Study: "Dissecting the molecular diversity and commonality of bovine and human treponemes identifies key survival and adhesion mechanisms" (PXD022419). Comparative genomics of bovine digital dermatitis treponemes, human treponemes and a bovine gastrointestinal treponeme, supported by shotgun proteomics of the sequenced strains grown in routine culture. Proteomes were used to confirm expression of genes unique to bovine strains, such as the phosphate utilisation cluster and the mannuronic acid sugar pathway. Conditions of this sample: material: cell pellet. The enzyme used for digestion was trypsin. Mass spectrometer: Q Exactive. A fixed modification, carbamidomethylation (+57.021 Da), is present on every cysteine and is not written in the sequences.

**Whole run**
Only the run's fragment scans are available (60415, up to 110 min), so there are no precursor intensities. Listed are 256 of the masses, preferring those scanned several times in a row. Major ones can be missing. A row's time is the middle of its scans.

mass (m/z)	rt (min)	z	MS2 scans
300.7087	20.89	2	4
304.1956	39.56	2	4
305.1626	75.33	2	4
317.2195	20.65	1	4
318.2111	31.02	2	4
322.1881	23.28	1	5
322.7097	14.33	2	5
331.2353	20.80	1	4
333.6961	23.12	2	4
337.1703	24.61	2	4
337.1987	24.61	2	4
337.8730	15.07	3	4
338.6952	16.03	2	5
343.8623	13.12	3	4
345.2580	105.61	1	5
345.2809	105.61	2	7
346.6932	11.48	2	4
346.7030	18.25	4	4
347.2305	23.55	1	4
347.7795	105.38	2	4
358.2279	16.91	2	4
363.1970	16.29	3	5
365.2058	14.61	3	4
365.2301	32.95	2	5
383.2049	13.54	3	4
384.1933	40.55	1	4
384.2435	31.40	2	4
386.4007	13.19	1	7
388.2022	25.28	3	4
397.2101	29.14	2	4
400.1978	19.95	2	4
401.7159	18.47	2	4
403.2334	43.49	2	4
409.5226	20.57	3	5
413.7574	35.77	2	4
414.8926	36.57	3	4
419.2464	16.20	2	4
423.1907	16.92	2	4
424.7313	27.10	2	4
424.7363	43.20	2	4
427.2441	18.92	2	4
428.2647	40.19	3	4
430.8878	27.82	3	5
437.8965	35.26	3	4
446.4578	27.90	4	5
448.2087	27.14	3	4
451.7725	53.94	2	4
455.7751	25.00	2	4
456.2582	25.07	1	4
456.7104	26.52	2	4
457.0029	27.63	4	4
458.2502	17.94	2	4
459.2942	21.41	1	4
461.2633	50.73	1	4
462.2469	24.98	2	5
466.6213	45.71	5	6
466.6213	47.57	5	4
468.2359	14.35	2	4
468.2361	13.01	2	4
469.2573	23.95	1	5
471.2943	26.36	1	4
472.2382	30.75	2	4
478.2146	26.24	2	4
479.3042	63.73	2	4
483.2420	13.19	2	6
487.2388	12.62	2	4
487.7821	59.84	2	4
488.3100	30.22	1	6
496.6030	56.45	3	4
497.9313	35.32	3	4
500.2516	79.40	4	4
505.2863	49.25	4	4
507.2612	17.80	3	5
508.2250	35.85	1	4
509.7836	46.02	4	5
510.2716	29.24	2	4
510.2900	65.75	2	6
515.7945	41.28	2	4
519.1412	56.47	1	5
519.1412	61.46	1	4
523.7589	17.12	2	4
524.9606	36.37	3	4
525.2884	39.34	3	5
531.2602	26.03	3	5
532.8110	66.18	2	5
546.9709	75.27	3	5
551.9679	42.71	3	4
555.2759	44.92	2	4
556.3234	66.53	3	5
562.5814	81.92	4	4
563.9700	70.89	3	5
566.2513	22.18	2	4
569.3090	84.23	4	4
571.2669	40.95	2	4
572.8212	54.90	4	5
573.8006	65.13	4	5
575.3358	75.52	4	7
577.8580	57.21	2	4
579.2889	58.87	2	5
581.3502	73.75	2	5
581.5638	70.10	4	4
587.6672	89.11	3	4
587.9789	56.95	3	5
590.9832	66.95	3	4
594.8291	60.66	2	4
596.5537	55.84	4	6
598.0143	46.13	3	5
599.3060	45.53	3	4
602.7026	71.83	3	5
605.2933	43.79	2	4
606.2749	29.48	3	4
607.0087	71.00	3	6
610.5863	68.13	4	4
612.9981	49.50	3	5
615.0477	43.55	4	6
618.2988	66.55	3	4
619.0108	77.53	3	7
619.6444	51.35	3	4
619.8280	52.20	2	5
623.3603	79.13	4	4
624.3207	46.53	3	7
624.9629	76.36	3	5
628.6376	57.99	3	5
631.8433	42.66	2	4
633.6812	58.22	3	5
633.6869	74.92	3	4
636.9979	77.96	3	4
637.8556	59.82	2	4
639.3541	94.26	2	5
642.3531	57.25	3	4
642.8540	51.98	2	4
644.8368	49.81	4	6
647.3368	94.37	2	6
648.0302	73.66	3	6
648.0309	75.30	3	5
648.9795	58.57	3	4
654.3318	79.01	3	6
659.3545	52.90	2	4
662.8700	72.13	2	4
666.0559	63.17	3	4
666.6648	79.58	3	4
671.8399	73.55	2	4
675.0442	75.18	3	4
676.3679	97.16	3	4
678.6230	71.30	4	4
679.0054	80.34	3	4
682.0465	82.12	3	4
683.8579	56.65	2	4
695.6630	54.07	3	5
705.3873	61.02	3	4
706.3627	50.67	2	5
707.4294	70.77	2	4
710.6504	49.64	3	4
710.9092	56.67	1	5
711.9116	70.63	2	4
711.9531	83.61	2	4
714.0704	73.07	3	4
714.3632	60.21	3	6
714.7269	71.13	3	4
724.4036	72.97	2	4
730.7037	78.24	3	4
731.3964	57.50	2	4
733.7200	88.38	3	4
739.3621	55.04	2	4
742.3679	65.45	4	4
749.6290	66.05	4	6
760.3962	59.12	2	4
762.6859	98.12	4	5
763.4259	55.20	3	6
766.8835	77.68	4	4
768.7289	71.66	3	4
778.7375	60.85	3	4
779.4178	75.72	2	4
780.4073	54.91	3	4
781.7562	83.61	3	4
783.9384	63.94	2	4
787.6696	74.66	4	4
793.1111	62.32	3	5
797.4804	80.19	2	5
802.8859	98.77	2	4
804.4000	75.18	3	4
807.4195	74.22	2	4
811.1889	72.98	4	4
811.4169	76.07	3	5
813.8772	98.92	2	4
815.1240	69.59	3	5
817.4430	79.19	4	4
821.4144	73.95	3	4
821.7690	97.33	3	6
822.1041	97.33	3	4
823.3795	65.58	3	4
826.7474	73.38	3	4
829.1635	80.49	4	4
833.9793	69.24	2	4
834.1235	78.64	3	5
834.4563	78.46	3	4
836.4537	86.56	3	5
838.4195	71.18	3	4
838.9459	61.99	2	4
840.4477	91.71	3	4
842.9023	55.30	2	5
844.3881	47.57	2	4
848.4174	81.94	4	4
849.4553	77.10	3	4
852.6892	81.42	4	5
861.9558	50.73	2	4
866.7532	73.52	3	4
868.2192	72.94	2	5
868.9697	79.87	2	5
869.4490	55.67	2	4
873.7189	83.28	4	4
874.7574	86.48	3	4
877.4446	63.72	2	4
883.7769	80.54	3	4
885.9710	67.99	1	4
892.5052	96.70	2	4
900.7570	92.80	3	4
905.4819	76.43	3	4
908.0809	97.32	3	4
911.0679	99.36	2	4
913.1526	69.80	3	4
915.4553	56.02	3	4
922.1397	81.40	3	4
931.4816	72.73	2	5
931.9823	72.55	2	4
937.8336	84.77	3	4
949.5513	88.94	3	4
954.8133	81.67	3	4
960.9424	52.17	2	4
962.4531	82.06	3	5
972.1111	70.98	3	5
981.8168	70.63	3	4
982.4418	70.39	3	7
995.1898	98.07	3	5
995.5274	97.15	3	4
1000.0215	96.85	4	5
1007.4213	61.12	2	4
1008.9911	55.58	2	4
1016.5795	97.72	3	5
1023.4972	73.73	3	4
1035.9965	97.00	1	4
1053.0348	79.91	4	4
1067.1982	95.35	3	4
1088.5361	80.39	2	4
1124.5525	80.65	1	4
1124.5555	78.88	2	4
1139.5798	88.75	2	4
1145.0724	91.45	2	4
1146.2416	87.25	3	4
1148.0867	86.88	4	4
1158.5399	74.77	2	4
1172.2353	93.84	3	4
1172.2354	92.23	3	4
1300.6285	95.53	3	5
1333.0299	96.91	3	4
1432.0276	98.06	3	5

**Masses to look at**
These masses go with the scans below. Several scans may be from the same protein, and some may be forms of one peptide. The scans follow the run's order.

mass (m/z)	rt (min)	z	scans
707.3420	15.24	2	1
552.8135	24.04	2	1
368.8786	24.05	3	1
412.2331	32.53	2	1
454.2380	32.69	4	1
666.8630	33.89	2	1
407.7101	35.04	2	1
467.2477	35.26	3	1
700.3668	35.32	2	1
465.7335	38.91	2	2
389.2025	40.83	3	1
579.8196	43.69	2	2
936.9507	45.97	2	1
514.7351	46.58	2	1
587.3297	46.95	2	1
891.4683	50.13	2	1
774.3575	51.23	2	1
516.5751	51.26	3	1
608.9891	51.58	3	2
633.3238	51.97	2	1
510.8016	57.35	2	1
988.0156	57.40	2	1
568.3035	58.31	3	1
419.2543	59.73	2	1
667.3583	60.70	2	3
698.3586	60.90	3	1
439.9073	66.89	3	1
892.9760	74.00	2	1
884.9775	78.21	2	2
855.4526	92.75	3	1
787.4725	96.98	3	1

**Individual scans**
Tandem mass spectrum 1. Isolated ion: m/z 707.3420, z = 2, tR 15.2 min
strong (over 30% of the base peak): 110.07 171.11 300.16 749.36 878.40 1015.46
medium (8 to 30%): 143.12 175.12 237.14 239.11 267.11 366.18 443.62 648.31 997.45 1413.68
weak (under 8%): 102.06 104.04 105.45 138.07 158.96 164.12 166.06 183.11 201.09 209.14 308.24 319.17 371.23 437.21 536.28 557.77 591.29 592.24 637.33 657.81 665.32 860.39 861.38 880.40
Assignments:
- 175.12: y1
- 319.17: y3
- 591.29: y6
- 648.31: y7
- 749.36: y8
- 878.40: y9
- 1015.46: y10
- 557.77: y11++
- 657.81: y13++
- 171.11: b2
- 300.16: b3
- 536.28: b5
- 665.32: b6
- 366.18: y8-H2O++
- 860.39: y9-H2O
- 861.38: y9-NH3
- 997.45: y10-H2O
- 143.12: a2
- 637.33: a6
- 1413.68: precursor
- 201.09: int(AE)
- 209.14: int(VH-CO)
- 237.14: int(VH)
- 239.11: int(HE-CO)
- 267.11: int(HE)
- 437.21: int(AEVH)
- 102.06: imm(E)
- 110.07: imm(H)
Leading candidate: VAEVHETGGNTGSR [99%]
Source protein: phenylalanine--tRNA ligase (pheS, A0A0B7GVG9, Treponema phagedenis)

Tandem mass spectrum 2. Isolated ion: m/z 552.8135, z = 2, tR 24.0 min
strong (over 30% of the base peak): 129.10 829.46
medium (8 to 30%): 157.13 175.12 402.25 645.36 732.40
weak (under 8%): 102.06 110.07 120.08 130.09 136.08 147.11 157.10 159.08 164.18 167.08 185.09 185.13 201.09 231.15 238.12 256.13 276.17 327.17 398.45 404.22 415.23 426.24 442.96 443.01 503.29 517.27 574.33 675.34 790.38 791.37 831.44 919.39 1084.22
Assignments:
- 175.12: y1
- 404.22: y4
- 503.29: y5
- 574.33: y6
- 645.36: y7
- 732.40: y8
- 829.46: y9
- 415.23: y9++
- 276.17: b2
- 238.12: int(PSA-H2O)
- 256.13: int(PSA)
- 327.17: int(PSAA)
- 426.24: int(PSAAV)
- 120.08: imm(F)
Leading candidate: FKPSAAVASAR [99%]
Source protein: Flavodoxin family protein (FUT82_14770, A0AAE6IWA3, Treponema phagedenis)

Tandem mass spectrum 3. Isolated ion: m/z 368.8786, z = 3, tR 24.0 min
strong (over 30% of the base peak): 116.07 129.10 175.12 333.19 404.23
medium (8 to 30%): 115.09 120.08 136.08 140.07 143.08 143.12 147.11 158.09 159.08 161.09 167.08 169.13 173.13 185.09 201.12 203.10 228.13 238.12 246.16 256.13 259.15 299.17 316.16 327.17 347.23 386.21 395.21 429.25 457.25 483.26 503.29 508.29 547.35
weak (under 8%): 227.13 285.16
Same neutral mass as scan 2, at another charge and at about the same time. Shared peaks include that scan's y1, y4 and y5.
Assignments:
- 175.12: y1
- 246.16: y2
- 333.19: y3
- 404.23: y4
- 503.29: y5
- 158.09: y1-NH3
- 316.16: y3-NH3
- 386.21: y4-H2O
- 259.15: b2-NH3
- 238.12: int(PSA-H2O)
- 256.13: int(PSA)
- 327.17: int(PSAA)
- 120.08: imm(F)
Leading candidate: FKPSAAVASAR [99%]
Source protein: Flavodoxin family protein (FUT82_14770, A0AAE6IWA3, Treponema phagedenis)

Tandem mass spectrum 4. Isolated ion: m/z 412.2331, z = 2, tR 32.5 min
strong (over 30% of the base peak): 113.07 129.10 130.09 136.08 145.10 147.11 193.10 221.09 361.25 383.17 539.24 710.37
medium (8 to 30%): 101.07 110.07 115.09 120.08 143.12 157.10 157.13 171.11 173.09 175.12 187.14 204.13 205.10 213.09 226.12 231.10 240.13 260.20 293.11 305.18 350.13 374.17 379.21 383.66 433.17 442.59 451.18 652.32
Assignments:
- 147.11: y1
- 260.20: y2
- 361.25: y3
- 710.37: y6
- 171.11: b2
- 129.10: y1-H2O
- 130.09: y1-NH3
- 143.12: a2
- 350.13: int(GYE)
- 451.18: int(GYET)
- 136.08: imm(Y)
Leading candidate: IGYETLK [99%]
Source protein: Small ribosomal subunit biogenesis GTPase RsgA (rsgA, A0A0B7GX49, Treponema phagedenis)

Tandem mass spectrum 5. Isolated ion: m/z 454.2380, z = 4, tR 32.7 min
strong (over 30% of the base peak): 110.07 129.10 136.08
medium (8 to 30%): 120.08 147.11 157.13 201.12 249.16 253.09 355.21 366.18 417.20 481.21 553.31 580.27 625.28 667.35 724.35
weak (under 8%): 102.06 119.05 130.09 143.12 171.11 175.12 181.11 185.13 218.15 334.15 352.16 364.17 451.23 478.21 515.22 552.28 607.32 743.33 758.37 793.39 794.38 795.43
Assignments:
- 147.11: y1
- 218.15: y2
- 355.21: y3
- 553.31: y5
- 667.35: y6
- 366.18: b3
- 481.21: b4
- 580.27: b5
- 743.33: b6
- 129.10: y1-H2O
- 130.09: y1-NH3
- 201.12: a2
- 552.28: a5
- 253.09: int(HD)
- 352.16: int(HDV)
- 515.22: int(HDVY)
- 110.07: imm(H)
- 136.08: imm(Y)
Leading candidate: DIHDVYYIKNPTHAK [70%]; DIHDVYYLKNPTHAK [25%]
Leucine and isoleucine cannot be told apart here.
Source protein: phenylalanine--tRNA ligase (pheS, A0A0B7GVG9, Treponema phagedenis)
Probable second peptide in the scan: AIVFNCGK/2 at m/z 454.74, with b2 185.13, y3 364.17, y4 478.21, y5 625.28, y6 724.35

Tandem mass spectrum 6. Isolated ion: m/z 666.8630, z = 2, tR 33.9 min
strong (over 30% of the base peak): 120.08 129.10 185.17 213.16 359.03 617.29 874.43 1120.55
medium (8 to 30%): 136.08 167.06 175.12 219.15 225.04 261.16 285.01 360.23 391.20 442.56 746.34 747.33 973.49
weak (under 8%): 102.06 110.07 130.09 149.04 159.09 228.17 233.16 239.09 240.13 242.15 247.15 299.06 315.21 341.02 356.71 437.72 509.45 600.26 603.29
Assignments:
- 175.12: y1
- 391.20: y3
- 617.29: y5
- 746.34: y6
- 874.43: y7
- 437.72: y7++
- 973.49: y8
- 1120.55: y9
- 213.16: b2
- 360.23: b3
- 600.26: y5-NH3
- 185.17: a2
- 219.15: int(FV-CO)
- 228.17: int(VK)
- 233.16: int(LF-CO)
- 247.15: int(FV)
- 261.16: int(LF)
- 102.06: imm(E)
- 120.08: imm(F)
Leading candidate: VLFVKEPESER [99%]
Source protein: phenylalanine--tRNA ligase (pheS, A0A0B7GVG9, Treponema phagedenis)

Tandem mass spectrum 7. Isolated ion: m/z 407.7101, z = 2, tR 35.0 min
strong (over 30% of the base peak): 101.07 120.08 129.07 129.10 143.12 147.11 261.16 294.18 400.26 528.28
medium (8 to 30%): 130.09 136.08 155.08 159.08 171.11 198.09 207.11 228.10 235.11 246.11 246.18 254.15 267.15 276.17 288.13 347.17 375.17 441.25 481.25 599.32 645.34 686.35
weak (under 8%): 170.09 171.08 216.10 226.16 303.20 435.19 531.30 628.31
Assignments:
- 147.11: y1
- 294.18: y2
- 441.25: y3
- 528.28: y4
- 599.32: y5
- 686.35: y6
- 129.07: b2
- 216.10: b3
- 129.10: y1-H2O
- 130.09: y1-NH3
- 276.17: y2-H2O
- 198.09: b3-H2O
- 228.10: int(SAS-H2O)
- 246.11: int(SAS)
- 120.08: imm(F)
Leading candidate: GASASFFK [99%]
Source protein: phenylalanine--tRNA ligase (pheS, A0A0B7GVG9, Treponema phagedenis)
Probable second peptide in the scan: GLNMPGVK/2 at m/z 408.23, with b2 171.11, y2 246.18, y3 303.20, y4 400.26, y5 531.30, y6 645.34

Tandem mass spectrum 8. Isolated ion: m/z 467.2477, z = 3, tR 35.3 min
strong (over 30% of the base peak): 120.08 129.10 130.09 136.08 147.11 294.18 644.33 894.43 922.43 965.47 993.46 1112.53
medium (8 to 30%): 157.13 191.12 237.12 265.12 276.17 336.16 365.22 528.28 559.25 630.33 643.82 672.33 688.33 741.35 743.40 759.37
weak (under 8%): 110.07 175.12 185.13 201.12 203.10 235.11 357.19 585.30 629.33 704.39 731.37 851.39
Assignments:
- 147.11: y1
- 294.18: y2
- 365.22: y3
- 528.28: y4
- 629.33: y5
- 643.82: y11++
- 185.13: b2
- 585.30: b5
- 672.33: b6
- 129.10: y1-H2O
- 130.09: y1-NH3
- 276.17: y2-H2O
- 157.13: a2
- 644.33: a6
- 201.12: int(VT)
- 235.11: int(YA)
- 237.12: int(TY-CO)
- 265.12: int(TY)
- 336.16: int(TYA)
- 357.19: int(AER)
- 120.08: imm(F)
- 136.08: imm(Y)
Leading candidate: IAERDSVTYAFK [99%]
Source protein: phenylalanine--tRNA ligase (pheS, A0A0B7GVG9, Treponema phagedenis)

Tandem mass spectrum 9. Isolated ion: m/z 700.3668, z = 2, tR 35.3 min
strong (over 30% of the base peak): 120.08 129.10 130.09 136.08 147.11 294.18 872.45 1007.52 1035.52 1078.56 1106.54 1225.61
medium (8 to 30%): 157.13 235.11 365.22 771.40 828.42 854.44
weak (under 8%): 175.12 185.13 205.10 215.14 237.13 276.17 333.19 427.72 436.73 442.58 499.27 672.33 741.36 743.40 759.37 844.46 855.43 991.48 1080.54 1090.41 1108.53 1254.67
Same neutral mass as scan 8, at another charge and at about the same time. Shared peaks include scan 8's b2, b6, y1, y2 and y3.
Assignments:
- 147.11: y1
- 294.18: y2
- 365.22: y3
- 185.13: b2
- 672.33: b6
- 771.40: b7
- 872.45: b8
- 436.73: b8++
- 1035.52: b9
- 1106.54: b10
- 129.10: y1-H2O
- 130.09: y1-NH3
- 276.17: y2-H2O
- 854.44: b8-H2O
- 855.43: b8-NH3
- 427.72: b8-H2O++
- 157.13: a2
- 743.40: a7
- 844.46: a8
- 1007.52: a9
- 1078.56: a10
- 235.11: int(YA)
- 120.08: imm(F)
- 136.08: imm(Y)
Leading candidate: IAERDSVTYAFK [99%]
Source protein: phenylalanine--tRNA ligase (pheS, A0A0B7GVG9, Treponema phagedenis)

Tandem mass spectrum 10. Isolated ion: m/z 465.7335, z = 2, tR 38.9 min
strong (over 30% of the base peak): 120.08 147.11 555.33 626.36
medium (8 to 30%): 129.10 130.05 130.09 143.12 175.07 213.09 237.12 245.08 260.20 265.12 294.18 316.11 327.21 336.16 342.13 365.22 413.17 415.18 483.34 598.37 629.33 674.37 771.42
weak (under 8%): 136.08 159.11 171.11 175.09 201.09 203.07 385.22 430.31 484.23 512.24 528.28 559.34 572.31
Relative to scan 9, this peptide measures about 469.27 Da lighter. Shared peaks include scan 9's y1, y2 and y3. Moved by the same mass: that scan's b6 to 203.07 (b2 here).
Assignments:
- 147.11: y1
- 294.18: y2
- 365.22: y3
- 528.28: y4
- 629.33: y5
- 203.07: b2
- 129.10: y1-H2O
- 130.09: y1-NH3
- 175.07: a2
- 336.16: int(TYA)
- 120.08: imm(F)
- 136.08: imm(Y)
Leading candidate: DSVTYAFK [99%]
Source protein: phenylalanine--tRNA ligase (pheS, A0A0B7GVG9, Treponema phagedenis)
Probable second peptide in the scan: AVRLDAPDEAVIK/3 at m/z 466.27, with b2 171.11, y2 260.20, b3 327.21, y4 430.31, b5 555.33, y5 559.34, b6 626.36, y6 674.37

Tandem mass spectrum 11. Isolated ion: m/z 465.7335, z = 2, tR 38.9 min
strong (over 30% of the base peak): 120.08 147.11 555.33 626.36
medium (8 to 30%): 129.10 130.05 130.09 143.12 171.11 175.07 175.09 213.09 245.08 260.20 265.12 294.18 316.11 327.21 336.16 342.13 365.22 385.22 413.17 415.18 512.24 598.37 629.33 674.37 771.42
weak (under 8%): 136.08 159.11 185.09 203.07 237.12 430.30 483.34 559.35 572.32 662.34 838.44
The same precursor as scan 10 and at about the same time. Shared peaks include scan 10's b2, y1, y2, y3 and y5.
Assignments:
- 147.11: y1
- 294.18: y2
- 365.22: y3
- 629.33: y5
- 203.07: b2
- 129.10: y1-H2O
- 130.09: y1-NH3
- 175.07: a2
- 336.16: int(TYA)
- 120.08: imm(F)
- 136.08: imm(Y)
Leading candidate: DSVTYAFK [99%]
Source protein: phenylalanine--tRNA ligase (pheS, A0A0B7GVG9, Treponema phagedenis)
Probable second peptide in the scan: AVRLDAPDEAVIK/3 at m/z 466.27, with b2 171.11, y2 260.20, b3 327.21, y4 430.30, b5 555.33, y5 559.35, b6 626.36, y6 674.37, y7 771.42, b8 838.44

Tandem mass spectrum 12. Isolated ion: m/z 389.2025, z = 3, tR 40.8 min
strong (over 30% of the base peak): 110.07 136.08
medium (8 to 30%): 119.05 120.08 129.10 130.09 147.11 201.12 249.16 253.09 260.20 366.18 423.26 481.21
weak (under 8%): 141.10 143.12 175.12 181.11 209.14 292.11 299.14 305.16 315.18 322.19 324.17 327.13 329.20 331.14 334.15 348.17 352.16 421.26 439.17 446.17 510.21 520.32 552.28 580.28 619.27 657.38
Assignments:
- 147.11: y1
- 260.20: y2
- 423.26: y3
- 366.18: b3
- 481.21: b4
- 580.28: b5
- 129.10: y1-H2O
- 130.09: y1-NH3
- 348.17: b3-H2O
- 201.12: a2
- 552.28: a5
- 299.14: int(YY-CO)
- 327.13: int(YY)
- 352.16: int(HDV)
- 110.07: imm(H)
- 136.08: imm(Y)
Leading candidate: DIHDVYYIK [70%]; DIHDVYYLK [25%]
Leucine and isoleucine cannot be told apart here.
Source protein: phenylalanine--tRNA ligase (pheS, A0A0B7GVG9, Treponema phagedenis)
Probable second peptide in the scan: HDWAHVVFR/3 at m/z 389.53, with y1 175.12, b2 253.09, y2 322.19, y3 421.26, b3 439.17, b4 510.21, y4 520.32, y5 657.38

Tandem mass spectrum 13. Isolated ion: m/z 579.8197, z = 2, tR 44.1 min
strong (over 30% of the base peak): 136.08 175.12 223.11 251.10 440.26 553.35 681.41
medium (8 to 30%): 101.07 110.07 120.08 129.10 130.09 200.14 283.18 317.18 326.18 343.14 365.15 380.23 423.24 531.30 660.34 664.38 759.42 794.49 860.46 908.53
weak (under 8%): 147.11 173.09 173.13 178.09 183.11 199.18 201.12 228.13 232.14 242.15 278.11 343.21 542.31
Assignments:
- 175.12: y1
- 343.21: y3
- 440.26: y4
- 553.35: y5
- 681.41: y6
- 794.49: y7
- 908.53: y8
- 251.10: b2
- 365.15: b3
- 326.18: y3-NH3
- 423.24: y4-NH3
- 664.38: y6-NH3
- 223.11: a2
- 200.14: int(NI-CO)
- 228.13: int(NI)
- 242.15: int(IQ)
- 278.11: int(YN)
- 101.07: imm(Q)
- 136.08: imm(Y)
Leading candidate: SYNIQLPPAR [99%]
Source protein: phenylalanine--tRNA ligase (pheS, A0A0B7GVG9, Treponema phagedenis)

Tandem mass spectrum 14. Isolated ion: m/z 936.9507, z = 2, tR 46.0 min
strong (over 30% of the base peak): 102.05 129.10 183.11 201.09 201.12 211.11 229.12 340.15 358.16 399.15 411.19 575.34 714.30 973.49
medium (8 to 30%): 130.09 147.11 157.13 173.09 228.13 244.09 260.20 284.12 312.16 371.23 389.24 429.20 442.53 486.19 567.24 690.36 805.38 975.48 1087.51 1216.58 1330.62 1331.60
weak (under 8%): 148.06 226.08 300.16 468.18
Assignments: no ion series assigned
Leading candidate: no peptide assigned
Several fragments fit a peptide of similar m/z: EVEALNENPADDSVEIK/2 at m/z 936.45, with y1 147.11, b2 229.12, y2 260.20, b3 358.16, y3 389.24, b4 429.20, y5 575.34, y6 690.36, y9 973.49, y11 1216.58

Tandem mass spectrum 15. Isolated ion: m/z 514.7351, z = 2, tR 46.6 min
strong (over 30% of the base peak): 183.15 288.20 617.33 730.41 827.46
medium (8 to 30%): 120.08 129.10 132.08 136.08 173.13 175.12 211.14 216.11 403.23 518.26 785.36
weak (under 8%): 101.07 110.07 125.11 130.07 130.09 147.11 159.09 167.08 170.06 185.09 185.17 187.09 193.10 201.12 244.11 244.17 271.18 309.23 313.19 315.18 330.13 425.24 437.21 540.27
Assignments:
- 175.12: y1
- 437.21: y3
- 785.36: y6
- 244.11: b2
- 216.11: a2
- 101.07: imm(Q)
- 120.08: imm(F)
- 136.08: imm(Y)
- 159.09: imm(W)
Leading candidate: GWGYQFDR [90%]
Source protein: phenylalanine--tRNA ligase (pheS, A0A0B7GVG9, Treponema phagedenis)
Probable second peptide in the scan: LSPLVDDIR/2 at m/z 514.30, with b2 201.12, y2 288.20, y3 403.23, y4 518.26, y5 617.33, y6 730.41, y7 827.46

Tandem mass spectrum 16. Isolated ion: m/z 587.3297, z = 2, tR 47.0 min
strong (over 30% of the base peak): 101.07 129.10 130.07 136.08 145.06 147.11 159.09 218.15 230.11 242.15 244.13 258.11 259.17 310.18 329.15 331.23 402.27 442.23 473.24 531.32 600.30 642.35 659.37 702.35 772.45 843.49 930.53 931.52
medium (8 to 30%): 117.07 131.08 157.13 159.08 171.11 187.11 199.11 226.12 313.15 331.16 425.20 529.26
Assignments:
- 147.11: y1
- 218.15: y2
- 331.23: y3
- 402.27: y4
- 531.32: y5
- 659.37: y6
- 772.45: y7
- 843.49: y8
- 930.53: y9
- 145.06: b2
- 244.13: b3
- 331.16: b4
- 129.10: y1-H2O
- 642.35: y6-NH3
- 226.12: b3-H2O
- 313.15: b4-H2O
- 117.07: a2
- 131.08: int(SA-CO)
- 159.08: int(SA)
- 187.11: int(VS)
- 230.11: int(QE-CO)
- 242.15: int(LQ)
- 258.11: int(QE)
- 329.15: int(QEA)
- 442.23: int(ALQE)
- 101.07: imm(Q)
Leading candidate: SGVSALQEALAK [99%]
Source protein: phenylalanine--tRNA ligase (pheS, A0A0B7GVG9, Treponema phagedenis)

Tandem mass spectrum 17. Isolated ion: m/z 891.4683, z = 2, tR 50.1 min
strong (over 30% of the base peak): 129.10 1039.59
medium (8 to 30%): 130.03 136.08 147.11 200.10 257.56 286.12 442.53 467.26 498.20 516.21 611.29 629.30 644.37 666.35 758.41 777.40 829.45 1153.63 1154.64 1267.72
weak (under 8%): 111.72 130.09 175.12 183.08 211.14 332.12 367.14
Assignments: no ion series assigned
Leading candidate: no confident match

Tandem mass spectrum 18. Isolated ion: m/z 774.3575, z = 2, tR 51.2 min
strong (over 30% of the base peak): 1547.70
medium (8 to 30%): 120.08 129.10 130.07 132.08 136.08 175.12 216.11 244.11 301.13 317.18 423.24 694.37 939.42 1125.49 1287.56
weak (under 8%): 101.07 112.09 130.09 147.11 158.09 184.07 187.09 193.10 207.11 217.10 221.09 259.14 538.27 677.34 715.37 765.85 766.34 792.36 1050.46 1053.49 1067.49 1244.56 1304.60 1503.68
Compared with scan 15, the neutral mass is about 519.24 Da heavier. Shared peaks include scan 15's b2 and y1. Moved by the same mass: that scan's y6 to 1304.60 (y10 here).
Assignments:
- 175.12: y1
- 423.24: y3
- 538.27: y4
- 694.37: y5
- 1304.60: y10
- 244.11: b2
- 301.13: b3
- 1125.49: b9
- 158.09: y1-NH3
- 259.14: y2-NH3
- 677.34: y5-NH3
- 792.36: y6-NH3
- 939.42: y7-NH3
- 1067.49: y8-NH3
- 216.11: a2
- 765.85: precursor-NH3++
- 1547.70: precursor
- 193.10: int(GY-CO)
- 221.09: int(GY)
- 101.07: imm(Q)
- 112.09: imm(R-NH3)
- 120.08: imm(F)
- 136.08: imm(Y)
Leading candidate: GWGYQFDRDFTR [99%]
Source protein: phenylalanine--tRNA ligase (pheS, A0A0B7GVG9, Treponema phagedenis)

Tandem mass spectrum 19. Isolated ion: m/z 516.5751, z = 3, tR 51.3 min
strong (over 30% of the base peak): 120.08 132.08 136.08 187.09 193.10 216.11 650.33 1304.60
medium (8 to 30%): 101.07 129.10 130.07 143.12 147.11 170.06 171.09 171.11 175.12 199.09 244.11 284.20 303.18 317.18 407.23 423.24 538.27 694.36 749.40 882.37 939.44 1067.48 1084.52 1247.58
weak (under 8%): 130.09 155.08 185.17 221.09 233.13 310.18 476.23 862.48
The same neutral mass as scan 18, in a different charge state and at about the same time. The peaks in common include that scan's b2, y1, y3, y4, y5 and y10.
Assignments:
- 175.12: y1
- 423.24: y3
- 538.27: y4
- 694.36: y5
- 1084.52: y8
- 1247.58: y9
- 1304.60: y10
- 244.11: b2
- 939.44: y7-NH3
- 216.11: a2
- 193.10: int(GY-CO)
- 221.09: int(GY)
- 101.07: imm(Q)
- 120.08: imm(F)
- 136.08: imm(Y)
Leading candidate: GWGYQFDRDFTR [99%]
Source protein: phenylalanine--tRNA ligase (pheS, A0A0B7GVG9, Treponema phagedenis)
Probable second peptide in the scan: GILVFAEQR/2 at m/z 516.80, with b2 171.11, b3 284.20, y2 303.18, y5 650.33, y6 749.40, y7 862.48

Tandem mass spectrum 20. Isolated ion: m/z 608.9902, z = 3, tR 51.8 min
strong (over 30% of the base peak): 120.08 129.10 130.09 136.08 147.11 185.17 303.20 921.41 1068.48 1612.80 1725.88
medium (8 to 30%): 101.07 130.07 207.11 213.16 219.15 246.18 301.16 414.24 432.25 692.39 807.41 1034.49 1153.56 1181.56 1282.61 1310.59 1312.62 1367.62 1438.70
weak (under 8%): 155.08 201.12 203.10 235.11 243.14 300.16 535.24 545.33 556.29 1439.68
Assignments:
- 147.11: y1
- 246.18: y2
- 303.20: y3
- 432.25: y4
- 545.33: y5
- 692.39: y6
- 1312.62: y12
- 1612.80: y15
- 1725.88: y16
- 213.16: b2
- 129.10: y1-H2O
- 130.09: y1-NH3
- 414.24: y4-H2O
- 185.17: a2
- 201.12: int(LS)
- 207.11: int(AY-CO)
- 235.11: int(AY)
- 243.14: int(LE)
- 300.16: int(LEG)
- 301.16: int(SGR)
- 120.08: imm(F)
- 136.08: imm(Y)
Leading candidate: VLSGRPSAYSDFLEGVK [99%]
Source protein: phenylalanine--tRNA ligase (pheS, A0A0B7GVG9, Treponema phagedenis)

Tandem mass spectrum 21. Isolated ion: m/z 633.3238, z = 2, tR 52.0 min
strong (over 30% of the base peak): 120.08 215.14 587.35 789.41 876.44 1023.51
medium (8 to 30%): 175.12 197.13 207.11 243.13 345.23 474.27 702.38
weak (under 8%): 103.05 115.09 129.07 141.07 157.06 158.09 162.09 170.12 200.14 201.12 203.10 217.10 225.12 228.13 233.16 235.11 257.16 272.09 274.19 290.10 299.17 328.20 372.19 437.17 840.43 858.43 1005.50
Assignments:
- 175.12: y1
- 274.19: y2
- 345.23: y3
- 474.27: y4
- 587.35: y5
- 702.38: y6
- 789.41: y7
- 876.44: y8
- 1023.51: y9
- 243.13: b2
- 158.09: y1-NH3
- 257.16: y2-NH3
- 328.20: y3-NH3
- 858.43: y8-H2O
- 1005.50: y9-H2O
- 225.12: b2-H2O
- 372.19: b3-H2O
- 215.14: a2
- 207.11: int(FS-CO)
- 217.10: int(FS-H2O)
- 235.11: int(FS)
- 272.09: int(SSD-H2O)
- 290.10: int(SSD)
- 437.17: int(FSSD)
- 120.08: imm(F)
Leading candidate: ELFSSDIEAVR [99%]
Source protein: phenylalanine--tRNA ligase (pheS, A0A0B7GVG9, Treponema phagedenis)

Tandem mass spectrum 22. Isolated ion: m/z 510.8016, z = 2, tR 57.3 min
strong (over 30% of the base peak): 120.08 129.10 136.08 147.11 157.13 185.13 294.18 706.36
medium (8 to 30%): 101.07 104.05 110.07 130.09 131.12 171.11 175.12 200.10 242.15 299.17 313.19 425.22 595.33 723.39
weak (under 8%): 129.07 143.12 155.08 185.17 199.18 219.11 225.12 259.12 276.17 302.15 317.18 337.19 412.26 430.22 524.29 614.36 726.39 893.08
Assignments:
- 147.11: y1
- 294.18: y2
- 425.22: y3
- 524.29: y4
- 595.33: y5
- 723.39: y6
- 185.13: b2
- 129.10: y1-H2O
- 130.09: y1-NH3
- 276.17: y2-H2O
- 706.36: y6-NH3
- 157.13: a2
- 143.12: int(AV-CO)
- 171.11: int(AV)
- 200.10: int(QA)
- 242.15: int(LQ)
- 299.17: int(QAV)
- 302.15: int(AVM)
- 313.19: int(LQA)
- 412.26: int(LQAV)
- 430.22: int(QAVM)
- 101.07: imm(Q)
- 104.05: imm(M)
- 120.08: imm(F)
Leading candidate: ALLQAVMFK [99%]
Source protein: Exodeoxyribonuclease 7 large subunit (xseA, A0A0B7GQH9, Treponema phagedenis)

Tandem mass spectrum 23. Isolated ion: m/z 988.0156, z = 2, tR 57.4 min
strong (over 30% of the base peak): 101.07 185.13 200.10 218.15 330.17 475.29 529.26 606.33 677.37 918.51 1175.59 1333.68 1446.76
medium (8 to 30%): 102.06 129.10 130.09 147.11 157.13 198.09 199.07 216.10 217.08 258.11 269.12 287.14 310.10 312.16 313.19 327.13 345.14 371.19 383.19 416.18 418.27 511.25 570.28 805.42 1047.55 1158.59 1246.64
Assignments:
- 147.11: y1
- 218.15: y2
- 418.27: y4
- 475.29: y5
- 606.33: y6
- 677.37: y7
- 805.42: y8
- 918.51: y9
- 1047.55: y10
- 1175.59: y11
- 1246.64: y12
- 1333.68: y13
- 1446.76: y14
- 185.13: b2
- 313.19: b3
- 529.26: b5
- 129.10: y1-H2O
- 130.09: y1-NH3
- 1158.59: y11-NH3
- 383.19: b4-NH3
- 511.25: b5-H2O
- 157.13: a2
- 198.09: int(QS-H2O)
- 199.07: int(SE-H2O)
- 200.10: int(AQ)
- 216.10: int(QS)
- 217.08: int(SE)
- 258.11: int(QE)
- 269.12: int(AQS-H2O)
- 287.14: int(AQS)
- 312.16: int(SEL-H2O)
- 327.13: int(QSE-H2O)
- 330.17: int(SEL)
- 345.14: int(QSE)
- 371.19: int(QEL)
- 416.18: int(AQSE)
- 101.07: imm(Q)
- 102.06: imm(E)
Leading candidate: LAQSELSAQELQAMGSIAK [99%]
Source protein: phenylalanine--tRNA ligase (pheS, A0A0B7GVG9, Treponema phagedenis)

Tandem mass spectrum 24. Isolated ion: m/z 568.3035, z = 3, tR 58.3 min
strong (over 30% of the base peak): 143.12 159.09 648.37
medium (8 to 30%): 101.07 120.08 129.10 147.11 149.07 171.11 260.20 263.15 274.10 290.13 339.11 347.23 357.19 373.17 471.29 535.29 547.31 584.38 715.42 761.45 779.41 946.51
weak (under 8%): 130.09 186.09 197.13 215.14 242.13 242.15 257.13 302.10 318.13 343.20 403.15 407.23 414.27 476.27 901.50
Assignments:
- 147.11: y1
- 260.20: y2
- 347.23: y3
- 476.27: y4
- 547.31: y5
- 648.37: y6
- 761.45: y7
- 946.51: y9
- 242.15: b3
- 343.20: b4
- 129.10: y1-H2O
- 130.09: y1-NH3
- 779.41: y15-NH3++
- 101.07: a2
- 274.10: int(TGD)
- 302.10: int(GDE)
- 403.15: int(TGDE)
Leading candidate: AGITGDEIGQLTAESLK [99%]
Source protein: phenylalanine--tRNA ligase (pheS, A0A0B7GVG9, Treponema phagedenis)

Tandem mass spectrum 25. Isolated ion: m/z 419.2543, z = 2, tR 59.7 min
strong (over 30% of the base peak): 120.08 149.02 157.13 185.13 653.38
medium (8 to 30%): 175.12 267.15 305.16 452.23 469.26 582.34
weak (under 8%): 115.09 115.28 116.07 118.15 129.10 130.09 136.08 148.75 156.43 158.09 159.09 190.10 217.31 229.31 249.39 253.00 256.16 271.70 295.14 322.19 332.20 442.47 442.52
Assignments:
- 175.12: y1
- 322.19: y2
- 469.26: y3
- 582.34: y4
- 653.38: y5
- 185.13: b2
- 256.16: b3
- 158.09: y1-NH3
- 305.16: y2-NH3
- 452.23: y3-NH3
- 157.13: a2
- 267.15: int(FF-CO)
- 295.14: int(FF)
- 332.20: int(ALF)
- 120.08: imm(F)
Leading candidate: ALALFFR [99%]
Source protein: Uncharacterized protein (FUT82_13280, A0A0B7GUG6, Treponema phagedenis)

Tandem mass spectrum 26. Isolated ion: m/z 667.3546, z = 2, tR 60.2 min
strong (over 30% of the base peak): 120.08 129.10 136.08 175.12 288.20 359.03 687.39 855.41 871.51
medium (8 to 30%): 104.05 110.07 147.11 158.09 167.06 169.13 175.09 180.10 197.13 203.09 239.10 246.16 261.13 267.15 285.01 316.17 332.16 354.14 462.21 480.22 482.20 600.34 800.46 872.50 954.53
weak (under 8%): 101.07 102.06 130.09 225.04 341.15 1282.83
Assignments:
- 175.12: y1
- 288.20: y2
- 687.39: y6
- 800.46: y7
- 871.51: y8
- 203.09: b2
- 316.17: b3
- 158.09: y1-NH3
- 175.09: a2
- 332.16: int(ALM(ox))
- 104.05: imm(M)
Leading candidate: MALM(ox)ALGLNDLR [98%]
Source protein: phenylalanine--tRNA ligase (pheS, A0A0B7GVG9, Treponema phagedenis)

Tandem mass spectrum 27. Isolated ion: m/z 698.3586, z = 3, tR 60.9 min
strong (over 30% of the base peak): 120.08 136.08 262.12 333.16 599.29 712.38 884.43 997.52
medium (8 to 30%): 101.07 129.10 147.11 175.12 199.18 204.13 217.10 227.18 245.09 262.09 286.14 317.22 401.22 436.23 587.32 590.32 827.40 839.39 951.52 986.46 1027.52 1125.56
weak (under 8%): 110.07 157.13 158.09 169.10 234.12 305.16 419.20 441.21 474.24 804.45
Assignments:
- 147.11: y1
- 204.13: y2
- 317.22: y3
- 286.14: b3
- 839.39: b8
- 986.46: b9
- 129.10: y1-H2O
- 101.07: imm(Q)
- 110.07: imm(H)
- 120.08: imm(F)
- 136.08: imm(Y)
Leading candidate: VDATHLSDFYQTEGIVLGK [90%]
Source protein: phenylalanine--tRNA ligase (pheS, A0A0B7GVG9, Treponema phagedenis)
Probable second peptide in the scan: ILVNM(ox)PASQGAIGDIYNFR/3 at m/z 699.03, with y1 175.12, b2 227.18, y3 436.23, b5 587.32, y4 599.29, y5 712.38, y6 827.40, y7 884.43, y8 997.52, y10 1125.56

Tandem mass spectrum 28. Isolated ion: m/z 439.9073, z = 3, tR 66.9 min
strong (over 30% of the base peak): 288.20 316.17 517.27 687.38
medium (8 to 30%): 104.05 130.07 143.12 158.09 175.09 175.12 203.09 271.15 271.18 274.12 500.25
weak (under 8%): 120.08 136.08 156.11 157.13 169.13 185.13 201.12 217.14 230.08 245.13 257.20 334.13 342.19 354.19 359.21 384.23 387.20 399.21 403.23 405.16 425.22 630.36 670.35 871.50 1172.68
Compared with scan 26, this peptide measures about 15.99 Da lighter. The peaks in common include scan 26's b2, b3, y1, y2, y6 and y8.
Assignments:
- 175.12: y1
- 288.20: y2
- 403.23: y3
- 517.27: y4
- 630.36: y5
- 687.38: y6
- 871.50: y8
- 203.09: b2
- 316.17: b3
- 158.09: y1-NH3
- 271.18: y2-NH3
- 500.25: y4-NH3
- 670.35: b7-H2O
- 175.09: a2
- 157.13: int(AL-CO)
- 185.13: int(AL)
- 217.14: int(LM-CO)
- 230.08: int(ND)
- 245.13: int(LM)
- 387.20: int(ALMA)
- 104.05: imm(M)
Leading candidate: MALMALGLNDLR [99%]
Source protein: phenylalanine--tRNA ligase (pheS, A0A0B7GVG9, Treponema phagedenis)

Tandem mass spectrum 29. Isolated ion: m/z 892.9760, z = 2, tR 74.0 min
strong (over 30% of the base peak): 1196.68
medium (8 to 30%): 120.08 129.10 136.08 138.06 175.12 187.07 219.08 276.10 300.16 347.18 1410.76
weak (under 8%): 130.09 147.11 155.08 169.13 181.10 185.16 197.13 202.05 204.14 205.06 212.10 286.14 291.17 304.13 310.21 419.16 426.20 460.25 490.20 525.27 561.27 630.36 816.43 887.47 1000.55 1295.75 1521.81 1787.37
Assignments:
- 175.12: y1
- 460.25: y4
- 630.36: y6
- 816.43: y7
- 887.47: y8
- 1000.55: y9
- 1196.68: y11
- 1295.75: y12
- 1410.76: y13
- 219.08: b2
- 276.10: b3
- 490.20: b5
- 155.08: b2-CH4SO
- 212.10: b3-CH4SO
- 426.20: b5-CH4SO
- 525.27: b6-CH4SO
- 169.13: int(VP-CO)
- 197.13: int(VP)
- 205.06: int(M(ox)G)
- 286.14: int(GID)
- 304.13: int(M(ox)GV)
- 310.21: int(PVL)
- 419.16: int(M(ox)GVD)
Leading candidate: AM(ox)GVDVPVLAWGIGIDR [99%]
Source protein: phenylalanine--tRNA ligase (pheS, A0A0B7GVG9, Treponema phagedenis)

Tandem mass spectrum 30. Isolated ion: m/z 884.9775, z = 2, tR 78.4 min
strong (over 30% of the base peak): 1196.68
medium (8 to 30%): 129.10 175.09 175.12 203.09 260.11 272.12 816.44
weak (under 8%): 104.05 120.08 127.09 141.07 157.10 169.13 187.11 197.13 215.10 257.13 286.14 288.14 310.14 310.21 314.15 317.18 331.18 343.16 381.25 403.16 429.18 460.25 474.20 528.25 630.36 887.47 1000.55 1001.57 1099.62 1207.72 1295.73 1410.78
Against scan 29, this peptide measures about 16.00 Da lighter. The peaks in common include that scan's y1, y4, y6, y7, y8, y9, y11 and y13. Shifted by that mass: scan 29's b2 to 203.09, b3 to 260.11, b5 to 474.20.
Assignments:
- 175.12: y1
- 460.25: y4
- 630.36: y6
- 816.44: y7
- 887.47: y8
- 1000.55: y9
- 1099.62: y10
- 1196.68: y11
- 1410.78: y13
- 203.09: b2
- 260.11: b3
- 474.20: b5
- 175.09: a2
- 129.10: int(GV-CO)
- 157.10: int(GV)
- 169.13: int(VP-CO)
- 187.11: int(VD-CO)
- 197.13: int(VP)
- 215.10: int(VD)
- 272.12: int(GVD)
- 286.14: int(GID)
- 288.14: int(MGV)
- 310.21: int(PVL)
- 381.25: int(PVLA)
- 403.16: int(MGVD)
- 104.05: imm(M)
Leading candidate: AMGVDVPVLAWGIGIDR [99%]
Source protein: phenylalanine--tRNA ligase (pheS, A0A0B7GVG9, Treponema phagedenis)

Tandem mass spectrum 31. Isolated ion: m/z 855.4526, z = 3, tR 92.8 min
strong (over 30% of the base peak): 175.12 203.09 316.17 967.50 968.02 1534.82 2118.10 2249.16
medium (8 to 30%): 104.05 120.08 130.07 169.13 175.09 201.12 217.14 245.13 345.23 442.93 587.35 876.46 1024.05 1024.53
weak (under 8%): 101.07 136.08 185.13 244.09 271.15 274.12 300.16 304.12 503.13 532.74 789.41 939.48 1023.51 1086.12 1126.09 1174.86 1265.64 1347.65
Relative to scan 28, this peptide measures about 1246.64 Da heavier. Recurring here: that scan's b2, b3 and y1. Shifted by that mass: scan 28's y2 to 1534.82 (y13 here), y8 to 2118.10 (y19 here).
Assignments:
- 175.12: y1
- 345.23: y3
- 587.35: y5
- 789.41: y7
- 876.46: y8
- 1023.51: y9
- 1265.64: y11
- 1534.82: y13
- 967.50: y17++
- 1024.05: y18++
- 2118.10: y19
- 2249.16: y20
- 203.09: b2
- 316.17: b3
- 175.09: a2
- 185.13: int(AL)
- 217.14: int(LM-CO)
- 245.13: int(LM)
- 300.16: int(EAV)
- 104.05: imm(M)
- 120.08: imm(F)
Leading candidate: MALMALGLNDLRELFSSDIEAVR [98%]
Source protein: phenylalanine--tRNA ligase (pheS, A0A0B7GVG9, Treponema phagedenis)

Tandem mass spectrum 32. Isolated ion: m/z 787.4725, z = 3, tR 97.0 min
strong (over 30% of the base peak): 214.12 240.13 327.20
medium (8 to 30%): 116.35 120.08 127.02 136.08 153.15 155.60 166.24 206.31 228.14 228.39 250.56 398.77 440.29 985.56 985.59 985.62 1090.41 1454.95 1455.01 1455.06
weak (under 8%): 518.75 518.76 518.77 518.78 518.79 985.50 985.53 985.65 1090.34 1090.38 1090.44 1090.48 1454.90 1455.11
Assignments:
- 985.59: y10
- 214.12: b2
- 327.20: b3
- 440.29: b4
- 240.13: int(PAA)
Leading candidate: VNILVLPAAVQGAEAAASIIAQLK [60%]
Source protein: Exodeoxyribonuclease 7 large subunit (xseA, A0A0B7GQH9, Treponema phagedenis), if the peptide is right

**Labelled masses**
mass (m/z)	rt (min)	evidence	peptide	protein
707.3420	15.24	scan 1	VAEVHETGGNTGSR	pheS
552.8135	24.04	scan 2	FKPSAAVASAR	Flavodoxin family protein (A0AAE6IWA3)
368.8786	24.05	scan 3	FKPSAAVASAR	Flavodoxin family protein (A0AAE6IWA3)
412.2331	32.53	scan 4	IGYETLK	rsgA
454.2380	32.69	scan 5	DIHDVYYIKNPTHAK (I or L uncertain)	pheS
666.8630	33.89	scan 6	VLFVKEPESER	pheS
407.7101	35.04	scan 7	GASASFFK	pheS
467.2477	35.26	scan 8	IAERDSVTYAFK	pheS
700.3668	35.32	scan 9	IAERDSVTYAFK	pheS
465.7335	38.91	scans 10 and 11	DSVTYAFK	pheS
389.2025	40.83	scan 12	DIHDVYYIK (I or L uncertain)	pheS
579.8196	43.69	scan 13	SYNIQLPPAR	pheS
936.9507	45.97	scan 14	no label	-
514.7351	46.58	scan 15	GWGYQFDR	pheS
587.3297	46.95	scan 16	SGVSALQEALAK	pheS
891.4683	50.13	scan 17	no label	-
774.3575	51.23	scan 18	GWGYQFDRDFTR	pheS
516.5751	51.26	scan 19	GWGYQFDRDFTR	pheS
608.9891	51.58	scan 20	VLSGRPSAYSDFLEGVK	pheS
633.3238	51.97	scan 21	ELFSSDIEAVR	pheS
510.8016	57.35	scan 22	ALLQAVMFK	xseA
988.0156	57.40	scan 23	LAQSELSAQELQAMGSIAK	pheS
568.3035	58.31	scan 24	AGITGDEIGQLTAESLK	pheS
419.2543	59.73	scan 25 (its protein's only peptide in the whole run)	ALALFFR	Uncharacterized protein (A0A0B7GUG6) (rests on one peptide)
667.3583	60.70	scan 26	MALM(ox)ALGLNDLR	pheS
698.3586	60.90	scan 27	VDATHLSDFYQTEGIVLGK	pheS
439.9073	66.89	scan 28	MALMALGLNDLR	pheS
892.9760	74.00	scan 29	AM(ox)GVDVPVLAWGIGIDR	pheS
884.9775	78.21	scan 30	AMGVDVPVLAWGIGIDR	pheS
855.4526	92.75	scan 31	MALMALGLNDLRELFSSDIEAVR	pheS
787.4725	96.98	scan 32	VNILVLPAAVQGAEAAASIIAQLK (uncertain)	xseA, if the peptide is right

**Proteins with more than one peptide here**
- Scans 1, 5, 6, 7, 8, 9, 10, 11, 12, 13, 15, 16, 18, 19, 20, 21, 23, 24, 26, 27, 28, 29, 30 and 31: 19 peptides of phenylalanine--tRNA ligase (pheS, A0A0B7GVG9, Treponema phagedenis). These scans cover residues 133-143, 162-180, 183-231, 242-268, 304-318, 328-353, 390-408 and 473-512 of its 515 residues.